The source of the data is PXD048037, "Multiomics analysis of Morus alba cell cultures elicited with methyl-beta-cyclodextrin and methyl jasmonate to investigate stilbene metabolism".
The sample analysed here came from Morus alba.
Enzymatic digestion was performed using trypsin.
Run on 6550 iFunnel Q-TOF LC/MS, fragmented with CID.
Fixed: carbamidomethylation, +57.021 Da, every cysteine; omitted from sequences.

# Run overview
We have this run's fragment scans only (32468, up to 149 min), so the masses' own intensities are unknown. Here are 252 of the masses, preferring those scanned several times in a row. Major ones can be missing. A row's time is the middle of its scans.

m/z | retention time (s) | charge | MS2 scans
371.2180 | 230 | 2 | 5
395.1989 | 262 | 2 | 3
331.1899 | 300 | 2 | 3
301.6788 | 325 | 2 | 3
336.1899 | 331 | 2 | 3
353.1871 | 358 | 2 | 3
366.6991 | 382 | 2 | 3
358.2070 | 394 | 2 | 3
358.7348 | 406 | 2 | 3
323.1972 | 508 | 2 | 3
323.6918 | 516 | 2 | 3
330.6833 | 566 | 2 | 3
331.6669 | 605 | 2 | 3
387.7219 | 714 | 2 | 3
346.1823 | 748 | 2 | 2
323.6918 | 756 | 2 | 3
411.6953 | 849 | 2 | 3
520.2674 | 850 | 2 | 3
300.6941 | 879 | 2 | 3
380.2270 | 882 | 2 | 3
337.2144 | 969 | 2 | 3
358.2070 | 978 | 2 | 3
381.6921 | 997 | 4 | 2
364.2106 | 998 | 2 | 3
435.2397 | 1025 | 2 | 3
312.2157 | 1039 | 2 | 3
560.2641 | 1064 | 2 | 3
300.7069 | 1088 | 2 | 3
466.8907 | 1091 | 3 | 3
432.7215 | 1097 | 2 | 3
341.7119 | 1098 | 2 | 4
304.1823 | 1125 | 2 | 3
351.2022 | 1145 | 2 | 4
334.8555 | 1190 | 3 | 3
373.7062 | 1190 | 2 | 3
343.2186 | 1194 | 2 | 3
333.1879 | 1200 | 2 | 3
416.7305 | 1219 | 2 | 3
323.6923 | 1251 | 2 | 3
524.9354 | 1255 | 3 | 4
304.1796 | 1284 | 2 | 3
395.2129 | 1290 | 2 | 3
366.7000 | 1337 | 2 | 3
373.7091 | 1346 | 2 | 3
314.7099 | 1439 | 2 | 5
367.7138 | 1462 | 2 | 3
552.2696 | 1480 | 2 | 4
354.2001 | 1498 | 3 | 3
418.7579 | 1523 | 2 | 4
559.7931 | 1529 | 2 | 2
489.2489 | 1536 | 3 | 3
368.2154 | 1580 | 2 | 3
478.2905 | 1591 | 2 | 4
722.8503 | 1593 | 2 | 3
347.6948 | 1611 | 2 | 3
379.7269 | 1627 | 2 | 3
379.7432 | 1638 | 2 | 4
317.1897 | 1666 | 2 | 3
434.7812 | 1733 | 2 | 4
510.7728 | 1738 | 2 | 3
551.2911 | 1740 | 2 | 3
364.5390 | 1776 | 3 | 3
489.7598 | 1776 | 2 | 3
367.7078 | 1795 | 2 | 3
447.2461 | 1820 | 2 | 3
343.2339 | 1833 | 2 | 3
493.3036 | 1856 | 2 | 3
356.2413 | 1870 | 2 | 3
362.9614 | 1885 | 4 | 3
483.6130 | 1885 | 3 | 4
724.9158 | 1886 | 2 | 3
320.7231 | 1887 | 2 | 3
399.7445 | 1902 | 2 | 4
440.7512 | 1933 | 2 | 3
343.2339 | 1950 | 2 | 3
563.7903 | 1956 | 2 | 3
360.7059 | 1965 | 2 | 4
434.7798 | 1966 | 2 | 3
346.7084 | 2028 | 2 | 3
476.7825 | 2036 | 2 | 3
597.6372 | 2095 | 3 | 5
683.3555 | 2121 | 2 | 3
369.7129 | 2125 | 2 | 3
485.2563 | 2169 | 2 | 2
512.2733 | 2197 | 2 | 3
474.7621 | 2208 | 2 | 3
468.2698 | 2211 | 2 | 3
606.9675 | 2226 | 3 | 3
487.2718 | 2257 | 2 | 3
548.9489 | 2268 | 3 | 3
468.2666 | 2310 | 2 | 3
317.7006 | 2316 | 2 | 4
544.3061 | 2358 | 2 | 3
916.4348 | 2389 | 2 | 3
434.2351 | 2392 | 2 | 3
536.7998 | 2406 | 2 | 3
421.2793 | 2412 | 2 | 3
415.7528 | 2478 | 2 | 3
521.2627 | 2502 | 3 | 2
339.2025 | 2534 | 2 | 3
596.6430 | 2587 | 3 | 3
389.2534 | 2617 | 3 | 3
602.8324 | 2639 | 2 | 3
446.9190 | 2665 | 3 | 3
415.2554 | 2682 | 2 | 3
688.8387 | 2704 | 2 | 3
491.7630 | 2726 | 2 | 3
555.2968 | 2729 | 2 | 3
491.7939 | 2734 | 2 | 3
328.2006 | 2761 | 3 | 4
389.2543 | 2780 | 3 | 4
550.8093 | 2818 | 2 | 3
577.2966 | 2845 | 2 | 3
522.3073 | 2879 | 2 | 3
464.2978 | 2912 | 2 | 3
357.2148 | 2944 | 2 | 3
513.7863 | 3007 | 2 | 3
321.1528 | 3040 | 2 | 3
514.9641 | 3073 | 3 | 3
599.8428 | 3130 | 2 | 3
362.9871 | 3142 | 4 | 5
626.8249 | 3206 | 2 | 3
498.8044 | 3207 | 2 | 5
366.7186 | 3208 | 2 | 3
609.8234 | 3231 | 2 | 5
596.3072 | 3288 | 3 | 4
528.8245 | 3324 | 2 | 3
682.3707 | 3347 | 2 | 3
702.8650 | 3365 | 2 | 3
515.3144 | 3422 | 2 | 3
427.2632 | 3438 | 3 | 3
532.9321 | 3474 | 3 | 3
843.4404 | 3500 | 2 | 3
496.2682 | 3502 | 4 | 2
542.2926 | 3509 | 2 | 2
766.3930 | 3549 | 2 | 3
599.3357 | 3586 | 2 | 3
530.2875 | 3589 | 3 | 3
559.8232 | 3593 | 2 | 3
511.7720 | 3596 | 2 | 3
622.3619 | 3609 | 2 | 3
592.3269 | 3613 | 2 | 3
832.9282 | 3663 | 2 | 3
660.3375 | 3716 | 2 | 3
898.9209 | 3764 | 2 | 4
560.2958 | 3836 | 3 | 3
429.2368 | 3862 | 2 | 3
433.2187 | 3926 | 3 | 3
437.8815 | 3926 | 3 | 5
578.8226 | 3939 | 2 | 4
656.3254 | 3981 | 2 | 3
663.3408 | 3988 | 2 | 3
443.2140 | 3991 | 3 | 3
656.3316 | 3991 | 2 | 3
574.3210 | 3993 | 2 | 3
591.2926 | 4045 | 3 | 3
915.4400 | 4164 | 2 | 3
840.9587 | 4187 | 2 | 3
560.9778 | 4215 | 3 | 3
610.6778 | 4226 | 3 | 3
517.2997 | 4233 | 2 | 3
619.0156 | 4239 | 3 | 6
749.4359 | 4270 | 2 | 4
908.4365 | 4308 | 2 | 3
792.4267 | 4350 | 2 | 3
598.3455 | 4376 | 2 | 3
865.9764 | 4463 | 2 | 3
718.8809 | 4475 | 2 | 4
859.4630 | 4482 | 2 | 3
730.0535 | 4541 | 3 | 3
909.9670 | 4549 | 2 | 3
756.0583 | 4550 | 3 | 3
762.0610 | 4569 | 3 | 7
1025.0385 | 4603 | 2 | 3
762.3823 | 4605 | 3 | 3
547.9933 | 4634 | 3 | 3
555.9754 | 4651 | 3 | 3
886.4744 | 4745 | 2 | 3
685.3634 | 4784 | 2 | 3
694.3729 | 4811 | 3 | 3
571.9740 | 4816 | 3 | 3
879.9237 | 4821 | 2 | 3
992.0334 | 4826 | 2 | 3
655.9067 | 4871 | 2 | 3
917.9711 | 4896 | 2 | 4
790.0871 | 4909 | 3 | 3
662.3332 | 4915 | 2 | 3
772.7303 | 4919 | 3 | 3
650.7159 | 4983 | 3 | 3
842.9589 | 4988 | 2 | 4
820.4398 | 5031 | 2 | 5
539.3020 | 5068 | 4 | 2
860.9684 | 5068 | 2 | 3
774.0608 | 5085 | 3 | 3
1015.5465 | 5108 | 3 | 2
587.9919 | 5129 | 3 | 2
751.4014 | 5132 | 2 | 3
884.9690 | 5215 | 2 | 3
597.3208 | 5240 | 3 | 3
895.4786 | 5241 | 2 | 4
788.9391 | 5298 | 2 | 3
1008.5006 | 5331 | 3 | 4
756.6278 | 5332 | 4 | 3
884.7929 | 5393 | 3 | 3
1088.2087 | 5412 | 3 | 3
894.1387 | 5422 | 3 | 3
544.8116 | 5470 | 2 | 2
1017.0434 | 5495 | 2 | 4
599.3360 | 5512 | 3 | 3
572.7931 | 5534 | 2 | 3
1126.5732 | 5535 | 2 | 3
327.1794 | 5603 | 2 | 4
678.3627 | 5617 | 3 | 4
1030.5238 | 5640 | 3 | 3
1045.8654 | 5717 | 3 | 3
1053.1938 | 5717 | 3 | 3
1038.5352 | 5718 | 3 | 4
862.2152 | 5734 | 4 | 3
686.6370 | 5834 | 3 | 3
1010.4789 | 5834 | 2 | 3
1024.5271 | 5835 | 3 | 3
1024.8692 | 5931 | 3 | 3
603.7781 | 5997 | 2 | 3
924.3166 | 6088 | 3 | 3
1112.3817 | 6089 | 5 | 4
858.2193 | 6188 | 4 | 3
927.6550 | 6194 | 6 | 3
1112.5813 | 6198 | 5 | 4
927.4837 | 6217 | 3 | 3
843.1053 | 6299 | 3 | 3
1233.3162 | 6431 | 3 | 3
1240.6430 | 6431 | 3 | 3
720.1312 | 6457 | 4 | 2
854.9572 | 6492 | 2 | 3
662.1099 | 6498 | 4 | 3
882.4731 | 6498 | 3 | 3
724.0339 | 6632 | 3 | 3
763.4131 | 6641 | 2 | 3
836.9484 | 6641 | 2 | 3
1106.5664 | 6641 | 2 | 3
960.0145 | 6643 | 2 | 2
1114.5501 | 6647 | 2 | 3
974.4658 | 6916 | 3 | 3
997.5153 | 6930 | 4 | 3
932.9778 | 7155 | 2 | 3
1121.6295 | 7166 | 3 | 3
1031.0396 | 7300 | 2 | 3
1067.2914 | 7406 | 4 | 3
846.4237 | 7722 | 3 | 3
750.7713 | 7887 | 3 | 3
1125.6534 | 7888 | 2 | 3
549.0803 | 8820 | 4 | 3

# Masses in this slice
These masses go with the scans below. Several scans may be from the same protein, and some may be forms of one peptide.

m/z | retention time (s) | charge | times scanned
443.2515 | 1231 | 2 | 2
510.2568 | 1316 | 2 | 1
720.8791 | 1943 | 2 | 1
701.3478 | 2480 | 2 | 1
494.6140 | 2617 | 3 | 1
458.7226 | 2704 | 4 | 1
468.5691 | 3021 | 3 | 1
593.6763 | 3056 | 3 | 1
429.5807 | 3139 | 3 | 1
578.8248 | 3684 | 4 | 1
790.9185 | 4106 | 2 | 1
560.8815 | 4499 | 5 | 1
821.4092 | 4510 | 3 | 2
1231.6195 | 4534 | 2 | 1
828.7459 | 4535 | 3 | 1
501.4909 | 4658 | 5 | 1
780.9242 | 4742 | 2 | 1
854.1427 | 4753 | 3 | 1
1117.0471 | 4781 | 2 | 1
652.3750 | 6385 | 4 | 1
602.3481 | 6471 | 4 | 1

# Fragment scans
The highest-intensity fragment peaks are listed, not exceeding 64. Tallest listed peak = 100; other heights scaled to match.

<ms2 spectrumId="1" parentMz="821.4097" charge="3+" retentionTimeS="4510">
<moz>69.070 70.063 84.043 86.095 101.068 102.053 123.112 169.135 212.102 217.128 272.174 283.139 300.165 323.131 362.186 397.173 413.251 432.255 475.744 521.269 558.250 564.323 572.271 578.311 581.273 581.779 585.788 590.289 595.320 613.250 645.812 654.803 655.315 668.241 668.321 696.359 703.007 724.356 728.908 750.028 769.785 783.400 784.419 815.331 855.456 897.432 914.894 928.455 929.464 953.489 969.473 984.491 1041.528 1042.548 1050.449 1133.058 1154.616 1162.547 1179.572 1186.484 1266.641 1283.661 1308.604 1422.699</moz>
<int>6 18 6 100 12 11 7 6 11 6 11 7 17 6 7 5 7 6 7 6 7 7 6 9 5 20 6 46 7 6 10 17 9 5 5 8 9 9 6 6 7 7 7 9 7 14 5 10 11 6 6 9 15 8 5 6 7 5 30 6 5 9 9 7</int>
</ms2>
Assignment: LWLANSDQLIEPNANSTYSGLR
Confidence: highly likely
From: Glycine-rich protein (L484_021067, W9R1K2, Morus notabilis)
Labelled peaks:
imm. P: 70.06
imm. E-H2O: 84.04
imm. L/I: 86.10
internal PN: 212.10
a2: 272.17
internal PNA: 283.14
b2: 300.17
b3: 413.25
y4: 432.26
y9-H2O++: 475.74
y11-NH3++: 581.78
y11++: 590.29
y5: 595.32
y12-H2O++: 645.81
y12++: 654.80
y6: 696.36
y7: 783.40
y8: 897.43
b8: 928.46
b8 isotope: 929.46
b9: 1041.53
b10: 1154.62
y11-NH3: 1162.55
y11: 1179.57
b11-NH3: 1266.64
b11: 1283.66
y12: 1308.60

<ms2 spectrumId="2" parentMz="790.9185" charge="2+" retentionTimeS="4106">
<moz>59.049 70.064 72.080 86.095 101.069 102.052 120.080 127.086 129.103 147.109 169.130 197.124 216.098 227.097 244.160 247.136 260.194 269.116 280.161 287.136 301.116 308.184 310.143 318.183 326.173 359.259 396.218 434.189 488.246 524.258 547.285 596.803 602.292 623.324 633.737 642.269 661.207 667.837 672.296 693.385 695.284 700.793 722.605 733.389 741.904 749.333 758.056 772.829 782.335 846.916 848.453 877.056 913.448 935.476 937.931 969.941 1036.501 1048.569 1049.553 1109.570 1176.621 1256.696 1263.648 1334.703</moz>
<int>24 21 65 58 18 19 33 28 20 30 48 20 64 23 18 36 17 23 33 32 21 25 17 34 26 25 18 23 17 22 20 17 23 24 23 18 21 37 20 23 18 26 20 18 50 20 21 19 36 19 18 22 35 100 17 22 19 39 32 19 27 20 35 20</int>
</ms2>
Assignment: VFASQISSDTWLVK
Confidence: almost certain
From: sucrose-phosphate phosphatase (L484_006443, W9SD97, Morus notabilis)
Labelled peaks:
imm. V: 72.08
imm. L/I: 86.10
imm. F: 120.08
y1-H2O: 129.10
internal ASQ: 287.14
b3: 318.18
y3: 359.26
y11-H2O++: 623.32
b7: 733.39
y7: 848.45
y8: 935.48
b10: 1036.50
y9: 1048.57
y10: 1176.62
y11: 1263.65
y12: 1334.70

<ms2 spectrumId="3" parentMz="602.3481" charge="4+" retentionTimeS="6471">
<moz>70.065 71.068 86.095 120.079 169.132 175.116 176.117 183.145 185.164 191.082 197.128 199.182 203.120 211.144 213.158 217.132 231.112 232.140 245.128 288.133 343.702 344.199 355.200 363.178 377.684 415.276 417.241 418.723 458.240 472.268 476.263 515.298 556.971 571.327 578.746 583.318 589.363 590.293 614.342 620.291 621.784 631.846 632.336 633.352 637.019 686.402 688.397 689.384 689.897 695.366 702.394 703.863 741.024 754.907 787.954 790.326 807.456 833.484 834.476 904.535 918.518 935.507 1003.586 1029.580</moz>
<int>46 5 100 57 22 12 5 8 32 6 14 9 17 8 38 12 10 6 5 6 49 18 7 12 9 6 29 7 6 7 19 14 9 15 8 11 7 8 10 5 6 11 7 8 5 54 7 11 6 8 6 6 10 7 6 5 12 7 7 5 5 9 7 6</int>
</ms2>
Assignment: LVMVGAPEKPLELPVFPLLMGR
Confidence: highly likely
From: mannitol dehydrogenase (L484_002334, W9R066, Morus notabilis)
Labelled peaks:
imm. P: 70.07
imm. P isotope: 71.07
imm. L/I: 86.10
imm. F: 120.08
internal PV-CO: 169.13
y1: 175.12
a2: 185.16
internal PV: 197.13
internal PL: 211.14
b2: 213.16
internal FP-CO: 217.13
y2: 232.14
internal FP: 245.13
y6++: 343.70
b3: 344.20
y3: 363.18
y7++: 417.24
y4: 476.26
y9++: 515.30
b6: 571.33
y6: 686.40
y19+++: 688.40
b13++: 689.38
y7: 833.48
y16++: 918.52
y9: 1029.58

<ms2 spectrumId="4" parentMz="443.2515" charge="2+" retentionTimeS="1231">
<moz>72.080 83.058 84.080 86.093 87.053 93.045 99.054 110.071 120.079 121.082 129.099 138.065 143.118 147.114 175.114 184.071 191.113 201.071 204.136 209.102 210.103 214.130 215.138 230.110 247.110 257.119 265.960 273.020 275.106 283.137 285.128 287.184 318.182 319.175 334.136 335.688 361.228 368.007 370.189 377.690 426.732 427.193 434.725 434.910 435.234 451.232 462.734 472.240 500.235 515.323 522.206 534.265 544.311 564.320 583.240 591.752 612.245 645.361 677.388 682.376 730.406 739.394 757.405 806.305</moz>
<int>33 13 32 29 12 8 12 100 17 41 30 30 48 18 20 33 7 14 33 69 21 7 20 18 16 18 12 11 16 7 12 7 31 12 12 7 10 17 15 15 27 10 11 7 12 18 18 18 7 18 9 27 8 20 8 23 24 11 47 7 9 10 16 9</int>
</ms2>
Assignment: no reliable match

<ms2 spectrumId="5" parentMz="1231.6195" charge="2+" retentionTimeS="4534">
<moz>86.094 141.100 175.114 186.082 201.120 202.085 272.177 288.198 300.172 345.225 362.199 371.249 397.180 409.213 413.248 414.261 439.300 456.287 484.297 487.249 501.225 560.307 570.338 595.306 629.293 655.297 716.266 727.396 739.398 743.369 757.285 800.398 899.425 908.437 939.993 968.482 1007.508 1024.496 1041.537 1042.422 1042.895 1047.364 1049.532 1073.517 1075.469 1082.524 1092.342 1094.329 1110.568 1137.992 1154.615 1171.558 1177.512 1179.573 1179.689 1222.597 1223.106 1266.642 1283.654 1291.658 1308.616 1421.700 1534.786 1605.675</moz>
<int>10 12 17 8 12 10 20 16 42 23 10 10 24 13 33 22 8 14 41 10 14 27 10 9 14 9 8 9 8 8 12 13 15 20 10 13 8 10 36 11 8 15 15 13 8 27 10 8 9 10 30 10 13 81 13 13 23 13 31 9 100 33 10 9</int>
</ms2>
The same neutral mass as scan 1, at another charge and at about the same time. Recurring here: scan 1's b2, b3, b9, b10, b11, y11 and y12.
Assignment: LWLANSDQLIEPNANSTYSGLR
Confidence: almost certain
From: Glycine-rich protein (L484_021067, W9R1K2, Morus notabilis)
Labelled peaks:
imm. L/I: 86.09
a2: 272.18
y2: 288.20
b2: 300.17
y3: 345.23
internal PNAN: 397.18
b3: 413.25
b4: 484.30
b7: 800.40
y9: 968.48
b9-NH3: 1024.50
b9: 1041.54
y20-NH3++: 1073.52
y10: 1082.52
b10: 1154.62
y11: 1179.57
precursor-H2O++: 1222.60
precursor-NH3++: 1223.11
b11-NH3: 1266.64
b11: 1283.65
y12: 1308.62
y13: 1421.70
y14: 1534.79

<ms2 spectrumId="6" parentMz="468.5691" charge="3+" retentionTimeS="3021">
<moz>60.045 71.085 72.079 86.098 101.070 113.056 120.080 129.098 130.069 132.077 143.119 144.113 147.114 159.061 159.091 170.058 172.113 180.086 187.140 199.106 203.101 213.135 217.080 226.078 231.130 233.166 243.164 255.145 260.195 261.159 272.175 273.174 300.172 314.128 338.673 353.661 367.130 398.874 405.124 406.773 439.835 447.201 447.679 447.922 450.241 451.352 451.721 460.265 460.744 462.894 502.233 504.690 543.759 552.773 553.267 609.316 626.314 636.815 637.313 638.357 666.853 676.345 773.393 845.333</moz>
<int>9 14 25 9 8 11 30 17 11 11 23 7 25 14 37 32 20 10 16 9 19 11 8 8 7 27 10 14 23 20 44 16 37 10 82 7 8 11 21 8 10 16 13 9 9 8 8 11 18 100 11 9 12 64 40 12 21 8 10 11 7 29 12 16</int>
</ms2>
Assignment: WITTEFGGHDIK
Confidence: almost certain
From: Lysosomal Pro-X carboxypeptidase (L484_007769, W9R9T8, Morus notabilis)
Labelled peaks:
imm. L/I: 86.10
imm. F: 120.08
y1: 147.11
imm. W: 159.09
y2: 260.20
a2: 272.18
b2: 300.17
y8++: 451.72
precursor-NH3+++: 462.89
y10-H2O++: 543.76
y10++: 552.77
y11++: 609.32
y6: 626.31
y7: 773.39

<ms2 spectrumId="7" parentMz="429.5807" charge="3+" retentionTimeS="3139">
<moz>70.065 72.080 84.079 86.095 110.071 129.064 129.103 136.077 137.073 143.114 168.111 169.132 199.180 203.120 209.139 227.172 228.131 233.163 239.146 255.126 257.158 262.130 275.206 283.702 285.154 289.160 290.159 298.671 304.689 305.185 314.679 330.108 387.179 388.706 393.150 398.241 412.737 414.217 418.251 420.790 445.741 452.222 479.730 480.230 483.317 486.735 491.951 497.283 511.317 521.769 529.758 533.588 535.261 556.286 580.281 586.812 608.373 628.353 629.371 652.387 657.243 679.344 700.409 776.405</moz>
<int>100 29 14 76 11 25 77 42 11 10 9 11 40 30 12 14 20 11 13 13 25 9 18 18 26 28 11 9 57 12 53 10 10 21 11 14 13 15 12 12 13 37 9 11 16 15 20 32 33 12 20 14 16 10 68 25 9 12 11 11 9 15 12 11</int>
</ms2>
Assignment: IIGGGLPVGAYGGR
Confidence: almost certain
From: glutamate-1-semialdehyde 2,1-aminomutase (L484_008822, W9R5H4, Morus notabilis)
Labelled peaks:
imm. P: 70.07
imm. V: 72.08
imm. L/I: 86.10
imm. Y: 136.08
a2: 199.18
b2: 227.17
internal IGG: 228.13
y5++: 262.13
internal IGGG: 285.15
y3: 289.16
y8++: 388.71
b5: 398.24
y4: 452.22
b6: 511.32
y6: 580.28
b7: 608.37
y7: 679.34
y8: 776.41

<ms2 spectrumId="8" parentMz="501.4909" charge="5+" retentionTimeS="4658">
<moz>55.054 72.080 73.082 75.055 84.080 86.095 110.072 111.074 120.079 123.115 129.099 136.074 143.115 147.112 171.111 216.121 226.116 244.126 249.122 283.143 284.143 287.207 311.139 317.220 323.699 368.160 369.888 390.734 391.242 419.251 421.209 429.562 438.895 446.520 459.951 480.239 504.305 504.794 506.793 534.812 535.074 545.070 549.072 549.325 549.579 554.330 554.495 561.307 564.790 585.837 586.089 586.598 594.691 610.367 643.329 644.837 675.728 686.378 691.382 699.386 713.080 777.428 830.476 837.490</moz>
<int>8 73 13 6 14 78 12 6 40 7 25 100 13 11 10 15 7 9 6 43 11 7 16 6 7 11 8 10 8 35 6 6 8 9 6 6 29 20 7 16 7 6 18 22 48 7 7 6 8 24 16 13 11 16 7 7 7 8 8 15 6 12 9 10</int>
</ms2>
Assignment: YFGLDKPGLHVGIVGLGGLGHVAVK
Confidence: highly likely
From: mannitol dehydrogenase (L484_002334, W9R066, Morus notabilis)
Labelled peaks:
imm. V: 72.08
imm. V isotope: 73.08
imm. K-NH3: 84.08
imm. L/I: 86.10
imm. H: 110.07
imm. F: 120.08
imm. Y: 136.07
y1: 147.11
internal GL: 171.11
a2: 283.14
b2: 311.14
y3: 317.22
b3: 368.16
y8++: 390.73
y9++: 419.25
y11++: 504.31
b10++: 564.79
y6: 610.37
b13++: 699.39
b15++: 777.43
y9: 837.49

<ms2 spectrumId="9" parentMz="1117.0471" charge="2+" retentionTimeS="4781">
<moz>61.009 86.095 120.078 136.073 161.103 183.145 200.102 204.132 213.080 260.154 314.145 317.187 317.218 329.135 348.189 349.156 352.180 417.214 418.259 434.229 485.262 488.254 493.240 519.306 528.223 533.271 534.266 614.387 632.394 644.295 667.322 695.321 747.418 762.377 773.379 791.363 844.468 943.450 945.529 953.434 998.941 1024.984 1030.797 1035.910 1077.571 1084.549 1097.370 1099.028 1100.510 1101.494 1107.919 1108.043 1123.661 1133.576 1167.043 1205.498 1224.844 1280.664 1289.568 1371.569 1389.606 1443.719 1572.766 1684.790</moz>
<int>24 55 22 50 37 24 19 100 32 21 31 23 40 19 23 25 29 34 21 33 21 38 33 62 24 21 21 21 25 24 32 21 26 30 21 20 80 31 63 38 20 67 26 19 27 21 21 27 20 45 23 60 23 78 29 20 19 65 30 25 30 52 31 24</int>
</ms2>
Assignment: LAYGGAQEYFGMTPDLTTLGK
Confidence: almost certain
From: glutamate-1-semialdehyde 2,1-aminomutase (L484_008822, W9R5H4, Morus notabilis)
Labelled peaks:
imm. L/I: 86.10
imm. F: 120.08
imm. Y: 136.07
internal AQ: 200.10
y2: 204.13
internal GGAQ: 314.15
y3: 317.22
b3: 348.19
y4: 418.26
y5: 519.31
b6: 533.27
y6-H2O: 614.39
y6: 632.39
b7-NH3: 644.30
y7: 747.42
y8: 844.47
y18++: 943.45
y9: 945.53
b9: 953.43
y19++: 1024.98
b10: 1100.51
precursor-H2O++: 1108.04
y11: 1133.58
y12: 1280.66
b13: 1389.61
y13: 1443.72
y14: 1572.77

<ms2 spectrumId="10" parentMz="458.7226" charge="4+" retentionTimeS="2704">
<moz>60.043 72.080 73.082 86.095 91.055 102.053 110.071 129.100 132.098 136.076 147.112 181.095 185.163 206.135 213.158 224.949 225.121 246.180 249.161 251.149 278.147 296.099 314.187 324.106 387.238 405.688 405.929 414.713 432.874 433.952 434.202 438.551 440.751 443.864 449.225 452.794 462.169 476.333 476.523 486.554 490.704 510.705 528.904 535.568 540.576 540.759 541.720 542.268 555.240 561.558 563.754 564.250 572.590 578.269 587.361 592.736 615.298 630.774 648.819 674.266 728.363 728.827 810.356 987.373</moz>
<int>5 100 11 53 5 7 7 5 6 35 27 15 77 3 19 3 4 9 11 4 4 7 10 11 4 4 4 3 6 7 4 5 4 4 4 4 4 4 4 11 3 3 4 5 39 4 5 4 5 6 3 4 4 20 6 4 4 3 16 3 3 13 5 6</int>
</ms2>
Assignment: VLYCGICHSDLHMVK
Confidence: almost certain
From: mannitol dehydrogenase (L484_002334, W9R066, Morus notabilis)
Labelled peaks:
imm. S: 60.04
imm. V: 72.08
imm. V isotope: 73.08
imm. L/I: 86.10
imm. H: 110.07
y1-H2O: 129.10
imm. Y: 136.08
y1: 147.11
a2: 185.16
b2: 213.16
y2: 246.18
internal LH: 251.15
y5++: 314.19
y11+++: 432.87
y14++++: 433.95
y14++++ isotope: 434.20
y13+++: 540.58
y9-NH3++: 555.24
y9++: 563.75
y9++ isotope: 564.25
y14+++: 578.27
y11++: 648.82
y12++: 728.83
y13++: 810.36

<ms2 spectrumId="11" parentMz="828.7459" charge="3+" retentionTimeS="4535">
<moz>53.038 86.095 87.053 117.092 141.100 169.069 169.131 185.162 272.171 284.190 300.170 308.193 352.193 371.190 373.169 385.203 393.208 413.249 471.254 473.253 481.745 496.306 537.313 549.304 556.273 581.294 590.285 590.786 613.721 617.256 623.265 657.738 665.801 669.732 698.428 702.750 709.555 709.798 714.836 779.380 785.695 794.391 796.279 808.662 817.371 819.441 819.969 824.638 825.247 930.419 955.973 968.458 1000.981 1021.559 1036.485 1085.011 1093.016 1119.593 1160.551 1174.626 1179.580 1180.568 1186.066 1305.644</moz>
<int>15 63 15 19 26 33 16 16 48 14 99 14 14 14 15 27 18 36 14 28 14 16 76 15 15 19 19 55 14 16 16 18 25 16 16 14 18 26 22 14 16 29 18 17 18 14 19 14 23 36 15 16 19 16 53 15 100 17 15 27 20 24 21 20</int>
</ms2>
Assignment: no confident match

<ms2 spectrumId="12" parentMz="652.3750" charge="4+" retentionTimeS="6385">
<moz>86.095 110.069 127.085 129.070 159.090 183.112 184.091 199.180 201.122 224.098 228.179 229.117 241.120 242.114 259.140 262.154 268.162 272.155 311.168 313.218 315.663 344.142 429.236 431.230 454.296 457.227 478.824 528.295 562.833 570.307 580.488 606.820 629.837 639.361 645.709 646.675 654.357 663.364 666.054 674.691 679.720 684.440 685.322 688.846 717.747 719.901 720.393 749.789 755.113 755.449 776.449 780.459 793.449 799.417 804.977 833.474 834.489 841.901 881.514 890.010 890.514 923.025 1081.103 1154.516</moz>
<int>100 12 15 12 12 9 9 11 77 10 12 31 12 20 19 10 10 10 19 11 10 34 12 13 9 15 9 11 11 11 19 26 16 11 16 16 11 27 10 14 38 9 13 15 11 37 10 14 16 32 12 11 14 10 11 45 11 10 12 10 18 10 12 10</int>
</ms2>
Assignment: DLDLISK(carb)LGGLLISRPVDSSLSHK
Confidence: about even
From: Glycine-rich protein (L484_021067, W9R1K2, Morus notabilis), if the peptide is right
Labelled peaks:
imm. L/I: 86.10
imm. H: 110.07
a2: 201.12
b2: 229.12
internal SK(carb): 259.14
b3: 344.14
a4: 429.24
b4: 457.23
b10++: 528.30
b5: 570.31
y11++: 606.82
y12-H2O++: 654.36
y12++: 663.36
y19+++: 679.72
y13++: 719.90
y21+++: 755.11
y21+++ isotope: 755.45
y14++: 776.45
y22+++: 793.45
y16++: 833.47
y17++: 890.01
y17++ isotope: 890.51

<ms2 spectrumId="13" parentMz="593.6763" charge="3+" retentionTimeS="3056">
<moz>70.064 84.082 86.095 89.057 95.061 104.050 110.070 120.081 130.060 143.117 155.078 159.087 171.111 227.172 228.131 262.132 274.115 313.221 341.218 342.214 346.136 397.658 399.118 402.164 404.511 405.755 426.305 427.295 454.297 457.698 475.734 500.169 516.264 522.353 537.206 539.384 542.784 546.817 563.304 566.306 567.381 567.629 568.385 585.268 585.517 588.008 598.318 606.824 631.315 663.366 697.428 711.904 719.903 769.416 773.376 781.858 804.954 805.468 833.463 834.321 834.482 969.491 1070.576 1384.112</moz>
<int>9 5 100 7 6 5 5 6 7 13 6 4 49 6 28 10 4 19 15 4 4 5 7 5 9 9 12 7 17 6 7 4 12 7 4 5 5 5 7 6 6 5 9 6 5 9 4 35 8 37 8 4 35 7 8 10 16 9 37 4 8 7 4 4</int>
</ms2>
Assignment: LGGLLISRPVDSSLSHK
Confidence: almost certain
From: Glycine-rich protein (L484_021067, W9R1K2, Morus notabilis)
Labelled peaks:
imm. P: 70.06
imm. L/I: 86.10
imm. H: 110.07
a2: 143.12
b2: 171.11
b3: 228.13
a4: 313.22
b4: 341.22
a5: 426.31
b5: 454.30
y10++: 563.30
b6: 567.38
precursor-NH3+++: 588.01
y11-NH3++: 598.32
y11++: 606.82
y12++: 663.37
y13++: 719.90
y7: 773.38
y15++: 804.95
y16++: 833.46
y9: 969.49

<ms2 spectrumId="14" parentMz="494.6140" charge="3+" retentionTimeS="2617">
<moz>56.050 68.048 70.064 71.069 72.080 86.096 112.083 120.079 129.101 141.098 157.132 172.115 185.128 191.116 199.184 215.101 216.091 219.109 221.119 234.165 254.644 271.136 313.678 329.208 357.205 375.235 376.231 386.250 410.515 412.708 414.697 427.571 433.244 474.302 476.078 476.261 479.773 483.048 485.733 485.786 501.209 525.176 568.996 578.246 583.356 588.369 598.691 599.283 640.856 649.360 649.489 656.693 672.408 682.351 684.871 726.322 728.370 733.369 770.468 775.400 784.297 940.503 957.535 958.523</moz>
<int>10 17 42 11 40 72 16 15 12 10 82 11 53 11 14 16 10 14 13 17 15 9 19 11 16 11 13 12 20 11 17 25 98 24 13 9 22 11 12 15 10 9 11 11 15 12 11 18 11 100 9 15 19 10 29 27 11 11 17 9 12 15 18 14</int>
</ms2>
Assignment: IAPDKPLDSAVLSR
Confidence: highly likely
From: non-specific serine/threonine protein kinase (L484_013087, W9R1N9, Morus notabilis)
Labelled peaks:
imm. P: 70.06
imm. V: 72.08
imm. L/I: 86.10
a2: 157.13
b2: 185.13
b5-NH3++: 254.64
y3: 375.24
y12+++: 433.24
y4: 474.30
y12++: 649.36
y13++: 684.87
y9-NH3: 940.50
y9: 957.54

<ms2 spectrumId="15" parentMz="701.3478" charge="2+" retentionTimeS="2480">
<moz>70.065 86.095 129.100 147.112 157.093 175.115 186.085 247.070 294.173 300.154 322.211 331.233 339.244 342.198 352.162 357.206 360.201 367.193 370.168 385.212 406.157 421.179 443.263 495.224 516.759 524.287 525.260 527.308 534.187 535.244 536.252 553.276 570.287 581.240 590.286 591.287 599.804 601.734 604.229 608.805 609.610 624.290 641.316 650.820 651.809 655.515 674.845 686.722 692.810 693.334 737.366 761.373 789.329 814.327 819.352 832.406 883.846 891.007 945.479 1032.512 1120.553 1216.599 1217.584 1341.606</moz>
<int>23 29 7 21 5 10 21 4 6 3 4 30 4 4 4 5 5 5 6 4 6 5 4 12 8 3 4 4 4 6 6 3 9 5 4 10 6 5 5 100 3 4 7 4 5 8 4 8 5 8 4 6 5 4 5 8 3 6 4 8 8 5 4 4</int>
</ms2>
Assignment: ANPSSLAEDADLAK
Confidence: almost certain
From: Short-chain dehydrogenase TIC 32 (L484_024263, W9QPK6, Morus notabilis)
Labelled peaks:
imm. P: 70.07
imm. L/I: 86.10
y1-H2O: 129.10
y1: 147.11
b2: 186.09
internal ADL: 300.15
y3: 331.23
b4-H2O: 352.16
b4: 370.17
y10++: 516.76
b6: 570.29
y12-H2O++: 599.80
y12++: 608.81
b7-NH3: 624.29
b7: 641.32
y7: 761.37
y8: 832.41
y9: 945.48
y10: 1032.51
y12: 1216.60

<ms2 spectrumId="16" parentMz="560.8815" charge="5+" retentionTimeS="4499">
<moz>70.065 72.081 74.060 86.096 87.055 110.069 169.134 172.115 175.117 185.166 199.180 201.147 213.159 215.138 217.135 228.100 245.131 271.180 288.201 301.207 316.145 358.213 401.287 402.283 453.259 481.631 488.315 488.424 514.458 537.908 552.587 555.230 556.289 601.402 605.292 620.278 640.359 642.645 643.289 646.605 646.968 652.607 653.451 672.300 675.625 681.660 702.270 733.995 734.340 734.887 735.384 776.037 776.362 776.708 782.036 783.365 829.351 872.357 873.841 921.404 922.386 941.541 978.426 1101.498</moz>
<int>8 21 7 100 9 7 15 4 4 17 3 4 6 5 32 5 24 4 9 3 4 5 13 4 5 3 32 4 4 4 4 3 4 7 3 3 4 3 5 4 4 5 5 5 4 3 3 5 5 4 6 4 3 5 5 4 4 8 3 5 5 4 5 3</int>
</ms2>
Assignment: LMIVSDLDHTMVDHHDPENLSLLR
Confidence: highly likely
From: sucrose-phosphate phosphatase (L484_006443, W9SD97, Morus notabilis)
Labelled peaks:
imm. P: 70.07
imm. V: 72.08
imm. T: 74.06
imm. L/I: 86.10
imm. N: 87.06
imm. H: 110.07
y1: 175.12
internal IV-CO: 185.17
y3++: 201.15
internal IV: 213.16
a2: 217.14
b2: 245.13
y2-NH3: 271.18
y2: 288.20
y5++: 301.21
b3: 358.21
y3: 401.29
y4: 488.32
y5: 601.40
b19+++: 734.00
y20+++: 782.04
b16-H2O++: 921.40
y8: 941.54

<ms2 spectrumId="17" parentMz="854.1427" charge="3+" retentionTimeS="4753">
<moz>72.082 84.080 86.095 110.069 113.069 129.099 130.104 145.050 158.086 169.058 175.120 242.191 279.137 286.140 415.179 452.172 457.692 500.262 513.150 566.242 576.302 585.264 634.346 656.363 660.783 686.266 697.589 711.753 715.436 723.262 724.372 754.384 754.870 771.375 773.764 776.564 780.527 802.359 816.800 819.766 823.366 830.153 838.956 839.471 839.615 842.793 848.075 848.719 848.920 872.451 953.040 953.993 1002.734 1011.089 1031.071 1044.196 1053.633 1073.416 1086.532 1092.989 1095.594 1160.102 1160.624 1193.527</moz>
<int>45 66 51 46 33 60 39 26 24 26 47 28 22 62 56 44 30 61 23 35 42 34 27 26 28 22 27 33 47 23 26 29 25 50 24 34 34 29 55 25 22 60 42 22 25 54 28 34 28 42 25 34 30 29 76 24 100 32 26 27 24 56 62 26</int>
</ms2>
Assignment: LKEEGVDITANSLHPGAIVTNLLR
Confidence: highly likely
From: Short-chain dehydrogenase TIC 32 (L484_024263, W9QPK6, Morus notabilis)
Labelled peaks:
imm. V: 72.08
imm. K-NH3: 84.08
imm. L/I: 86.10
imm. H: 110.07
y1: 175.12
b2: 242.19
internal EGV: 286.14
internal EEGV: 415.18
b4: 500.26
b6: 656.36
y6: 715.44
b14++: 754.38
b7: 771.38
y16++: 838.96
y18++: 953.04
y20++: 1031.07
y10: 1053.63
y21++: 1095.59
y22++: 1160.10

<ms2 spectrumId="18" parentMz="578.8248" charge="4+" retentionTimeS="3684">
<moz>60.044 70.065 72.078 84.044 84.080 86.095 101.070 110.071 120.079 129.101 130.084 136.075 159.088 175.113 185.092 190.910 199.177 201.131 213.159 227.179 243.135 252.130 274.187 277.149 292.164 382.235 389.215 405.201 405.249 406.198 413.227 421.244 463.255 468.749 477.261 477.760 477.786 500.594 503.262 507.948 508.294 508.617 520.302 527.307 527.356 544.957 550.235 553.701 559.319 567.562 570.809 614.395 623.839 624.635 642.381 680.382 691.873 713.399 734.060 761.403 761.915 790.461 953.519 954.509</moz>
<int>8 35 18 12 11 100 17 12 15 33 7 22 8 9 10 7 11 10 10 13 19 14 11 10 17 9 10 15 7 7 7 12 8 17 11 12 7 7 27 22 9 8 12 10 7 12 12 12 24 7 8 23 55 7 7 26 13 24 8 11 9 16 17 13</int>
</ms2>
Assignment: LLLHGQQYIEIYKPLPSSGR
Confidence: highly likely
From: Enoyl-CoA hydratase 2 (L484_011661, W9RF87, Morus notabilis)
Labelled peaks:
imm. S: 60.04
imm. P: 70.07
imm. E-H2O: 84.04
imm. K-NH3: 84.08
imm. L/I: 86.10
imm. Q: 101.07
imm. H: 110.07
imm. Y: 136.08
internal PS: 185.09
a2: 199.18
b2: 227.18
internal IE: 243.14
y5++: 252.13
internal YK: 292.16
internal YKP: 389.22
internal IYK: 405.25
y4: 406.20
y8++: 421.24
b8-NH3++: 468.75
b8++: 477.26
b8++ isotope: 477.76
y5: 503.26
y10++: 559.32
y11++: 623.84
y12++: 680.38
y7: 713.40
y13++: 761.92
b7: 790.46
b8: 953.52

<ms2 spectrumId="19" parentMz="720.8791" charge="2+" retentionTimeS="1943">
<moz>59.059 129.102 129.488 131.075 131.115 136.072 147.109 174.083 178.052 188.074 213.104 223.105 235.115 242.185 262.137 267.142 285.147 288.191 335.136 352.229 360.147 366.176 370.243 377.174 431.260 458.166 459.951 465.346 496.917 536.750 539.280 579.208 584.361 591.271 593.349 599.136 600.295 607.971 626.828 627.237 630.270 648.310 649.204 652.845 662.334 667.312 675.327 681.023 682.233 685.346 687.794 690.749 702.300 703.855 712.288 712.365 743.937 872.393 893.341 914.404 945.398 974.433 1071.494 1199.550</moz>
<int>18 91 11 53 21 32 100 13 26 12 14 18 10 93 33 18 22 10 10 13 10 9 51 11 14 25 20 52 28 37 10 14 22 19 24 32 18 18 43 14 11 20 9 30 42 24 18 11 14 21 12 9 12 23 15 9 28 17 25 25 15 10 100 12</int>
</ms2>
Assignment: LKQPGSYEYLDK
Confidence: highly likely
From: glutamate-1-semialdehyde 2,1-aminomutase (L484_008822, W9R5H4, Morus notabilis)
Labelled peaks:
y1-H2O: 129.10
y1: 147.11
b2: 242.19
y2: 262.14
b3-H2O: 352.23
b3: 370.24
y10-H2O++: 591.27
y8: 974.43
y9: 1071.49
y10: 1199.55

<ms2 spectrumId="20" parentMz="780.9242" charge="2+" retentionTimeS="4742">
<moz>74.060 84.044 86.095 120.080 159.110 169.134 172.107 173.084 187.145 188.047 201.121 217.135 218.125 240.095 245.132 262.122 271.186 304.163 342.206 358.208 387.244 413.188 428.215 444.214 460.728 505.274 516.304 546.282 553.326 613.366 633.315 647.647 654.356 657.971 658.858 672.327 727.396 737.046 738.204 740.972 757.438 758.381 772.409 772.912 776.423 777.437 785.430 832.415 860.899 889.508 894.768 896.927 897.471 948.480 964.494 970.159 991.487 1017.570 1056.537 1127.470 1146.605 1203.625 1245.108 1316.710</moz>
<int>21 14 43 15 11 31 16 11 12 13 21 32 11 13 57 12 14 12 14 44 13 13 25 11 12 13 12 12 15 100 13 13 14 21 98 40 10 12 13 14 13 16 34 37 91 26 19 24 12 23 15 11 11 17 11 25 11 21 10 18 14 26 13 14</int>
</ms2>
Assignment: LMLGEQLYPLVER
Confidence: almost certain
From: Polyadenylate-binding protein (L484_002728, W9QI86, Morus notabilis)
Labelled peaks:
imm. E-H2O: 84.04
imm. L/I: 86.10
a2: 217.14
b2: 245.13
y2: 304.16
b3: 358.21
internal LGEQ: 428.22
y4: 516.30
y5: 613.37
y11++: 658.86
b6: 672.33
precursor-NH3++: 772.41
precursor-NH3++ isotope: 772.91
y6: 776.42
b7: 785.43
y7: 889.51
b8: 948.48
y8: 1017.57
y9: 1146.61
y10: 1203.63
y11: 1316.71

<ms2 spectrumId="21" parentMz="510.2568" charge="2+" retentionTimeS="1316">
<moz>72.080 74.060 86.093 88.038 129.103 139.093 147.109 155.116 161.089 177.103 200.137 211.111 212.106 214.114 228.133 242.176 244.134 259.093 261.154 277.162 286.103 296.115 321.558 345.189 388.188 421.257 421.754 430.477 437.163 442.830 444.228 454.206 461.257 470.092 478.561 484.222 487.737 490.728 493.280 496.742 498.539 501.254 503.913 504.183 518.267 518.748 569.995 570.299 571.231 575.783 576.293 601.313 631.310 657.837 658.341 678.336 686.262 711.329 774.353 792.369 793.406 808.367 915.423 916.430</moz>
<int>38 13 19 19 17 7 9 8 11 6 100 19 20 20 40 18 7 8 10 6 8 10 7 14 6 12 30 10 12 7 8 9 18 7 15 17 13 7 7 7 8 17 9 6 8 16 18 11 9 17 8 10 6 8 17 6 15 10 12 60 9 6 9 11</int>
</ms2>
Assignment: NLDTSLDNK
Confidence: highly likely
From: Polyadenylate-binding protein (L484_002728, W9QI86, Morus notabilis)
Labelled peaks:
imm. T: 74.06
imm. D: 88.04
y1-H2O: 129.10
a2: 200.14
b2-NH3: 211.11
b2: 228.13
y2-NH3: 244.13
y2: 261.15
y8-H2O++: 444.23
precursor-H2O++: 501.25
y5: 576.29
y7-H2O: 774.35
y7: 792.37

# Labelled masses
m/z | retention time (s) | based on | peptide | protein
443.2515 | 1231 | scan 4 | unlabelled | -
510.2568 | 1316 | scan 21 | NLDTSLDNK | Polyadenylate-binding protein (W9QI86)
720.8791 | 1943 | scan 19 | LKQPGSYEYLDK | glutamate-1-semialdehyde 2,1-aminomutase (W9R5H4)
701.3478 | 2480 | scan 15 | ANPSSLAEDADLAK | Short-chain dehydrogenase TIC 32 (W9QPK6)
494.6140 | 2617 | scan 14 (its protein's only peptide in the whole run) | IAPDKPLDSAVLSR | non-specific serine/threonine protein kinase (W9R1N9) (rests on one peptide)
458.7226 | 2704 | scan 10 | VLYCGICHSDLHMVK | mannitol dehydrogenase (W9R066)
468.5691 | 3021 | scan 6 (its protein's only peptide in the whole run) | WITTEFGGHDIK | Lysosomal Pro-X carboxypeptidase (W9R9T8) (rests on one peptide)
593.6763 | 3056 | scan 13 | LGGLLISRPVDSSLSHK | Glycine-rich protein (W9R1K2)
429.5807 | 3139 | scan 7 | IIGGGLPVGAYGGR | glutamate-1-semialdehyde 2,1-aminomutase (W9R5H4)
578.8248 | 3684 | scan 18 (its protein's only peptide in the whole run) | LLLHGQQYIEIYKPLPSSGR | Enoyl-CoA hydratase 2 (W9RF87) (rests on one peptide)
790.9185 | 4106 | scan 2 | VFASQISSDTWLVK | sucrose-phosphate phosphatase (W9SD97)
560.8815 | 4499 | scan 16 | LMIVSDLDHTMVDHHDPENLSLLR | sucrose-phosphate phosphatase (W9SD97)
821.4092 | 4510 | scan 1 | LWLANSDQLIEPNANSTYSGLR | Glycine-rich protein (W9R1K2)
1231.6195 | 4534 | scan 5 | LWLANSDQLIEPNANSTYSGLR | Glycine-rich protein (W9R1K2)
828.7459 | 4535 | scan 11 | unlabelled | -
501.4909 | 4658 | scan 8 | YFGLDKPGLHVGIVGLGGLGHVAVK | mannitol dehydrogenase (W9R066)
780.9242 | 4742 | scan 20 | LMLGEQLYPLVER | Polyadenylate-binding protein (W9QI86)
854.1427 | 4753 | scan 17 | LKEEGVDITANSLHPGAIVTNLLR | Short-chain dehydrogenase TIC 32 (W9QPK6)
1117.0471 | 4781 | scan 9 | LAYGGAQEYFGMTPDLTTLGK | glutamate-1-semialdehyde 2,1-aminomutase (W9R5H4)
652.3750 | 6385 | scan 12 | DLDLISK(carb)LGGLLISRPVDSSLSHK (only a guess) | Glycine-rich protein (W9R1K2), if the peptide is right
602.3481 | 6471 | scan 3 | LVMVGAPEKPLELPVFPLLMGR | mannitol dehydrogenase (W9R066)

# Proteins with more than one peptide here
- Scans 1, 5 and 13: 2 peptides of Glycine-rich protein (L484_021067, W9R1K2, Morus notabilis). These scans cover residues 176-192 and 204-225 of its 458 residues. Scan 12 may belong here too.
- Scans 2 and 16: 2 peptides of sucrose-phosphate phosphatase (L484_006443, W9SD97, Morus notabilis). These scans cover residues 125-148 and 473-486 of its 519 residues.
- Scans 3, 8 and 10: 3 peptides of mannitol dehydrogenase (L484_002334, W9R066, Morus notabilis). These scans cover residues 44-58, 177-201 and 274-295 of its 364 residues.
- Scans 7, 9 and 19: 3 peptides of glutamate-1-semialdehyde 2,1-aminomutase (L484_008822, W9R5H4, Morus notabilis). These scans cover residues 296-330 and 366-377 of its 476 residues.
- Scans 15 and 17: 2 peptides of Short-chain dehydrogenase TIC 32 (L484_024263, W9QPK6, Morus notabilis). These scans cover residues 213-236 and 297-310 of its 320 residues.
- Scans 20 and 21: 2 peptides of Polyadenylate-binding protein (L484_002728, W9QI86, Morus notabilis). These scans cover residues 118-126 and 572-584 of its 646 residues.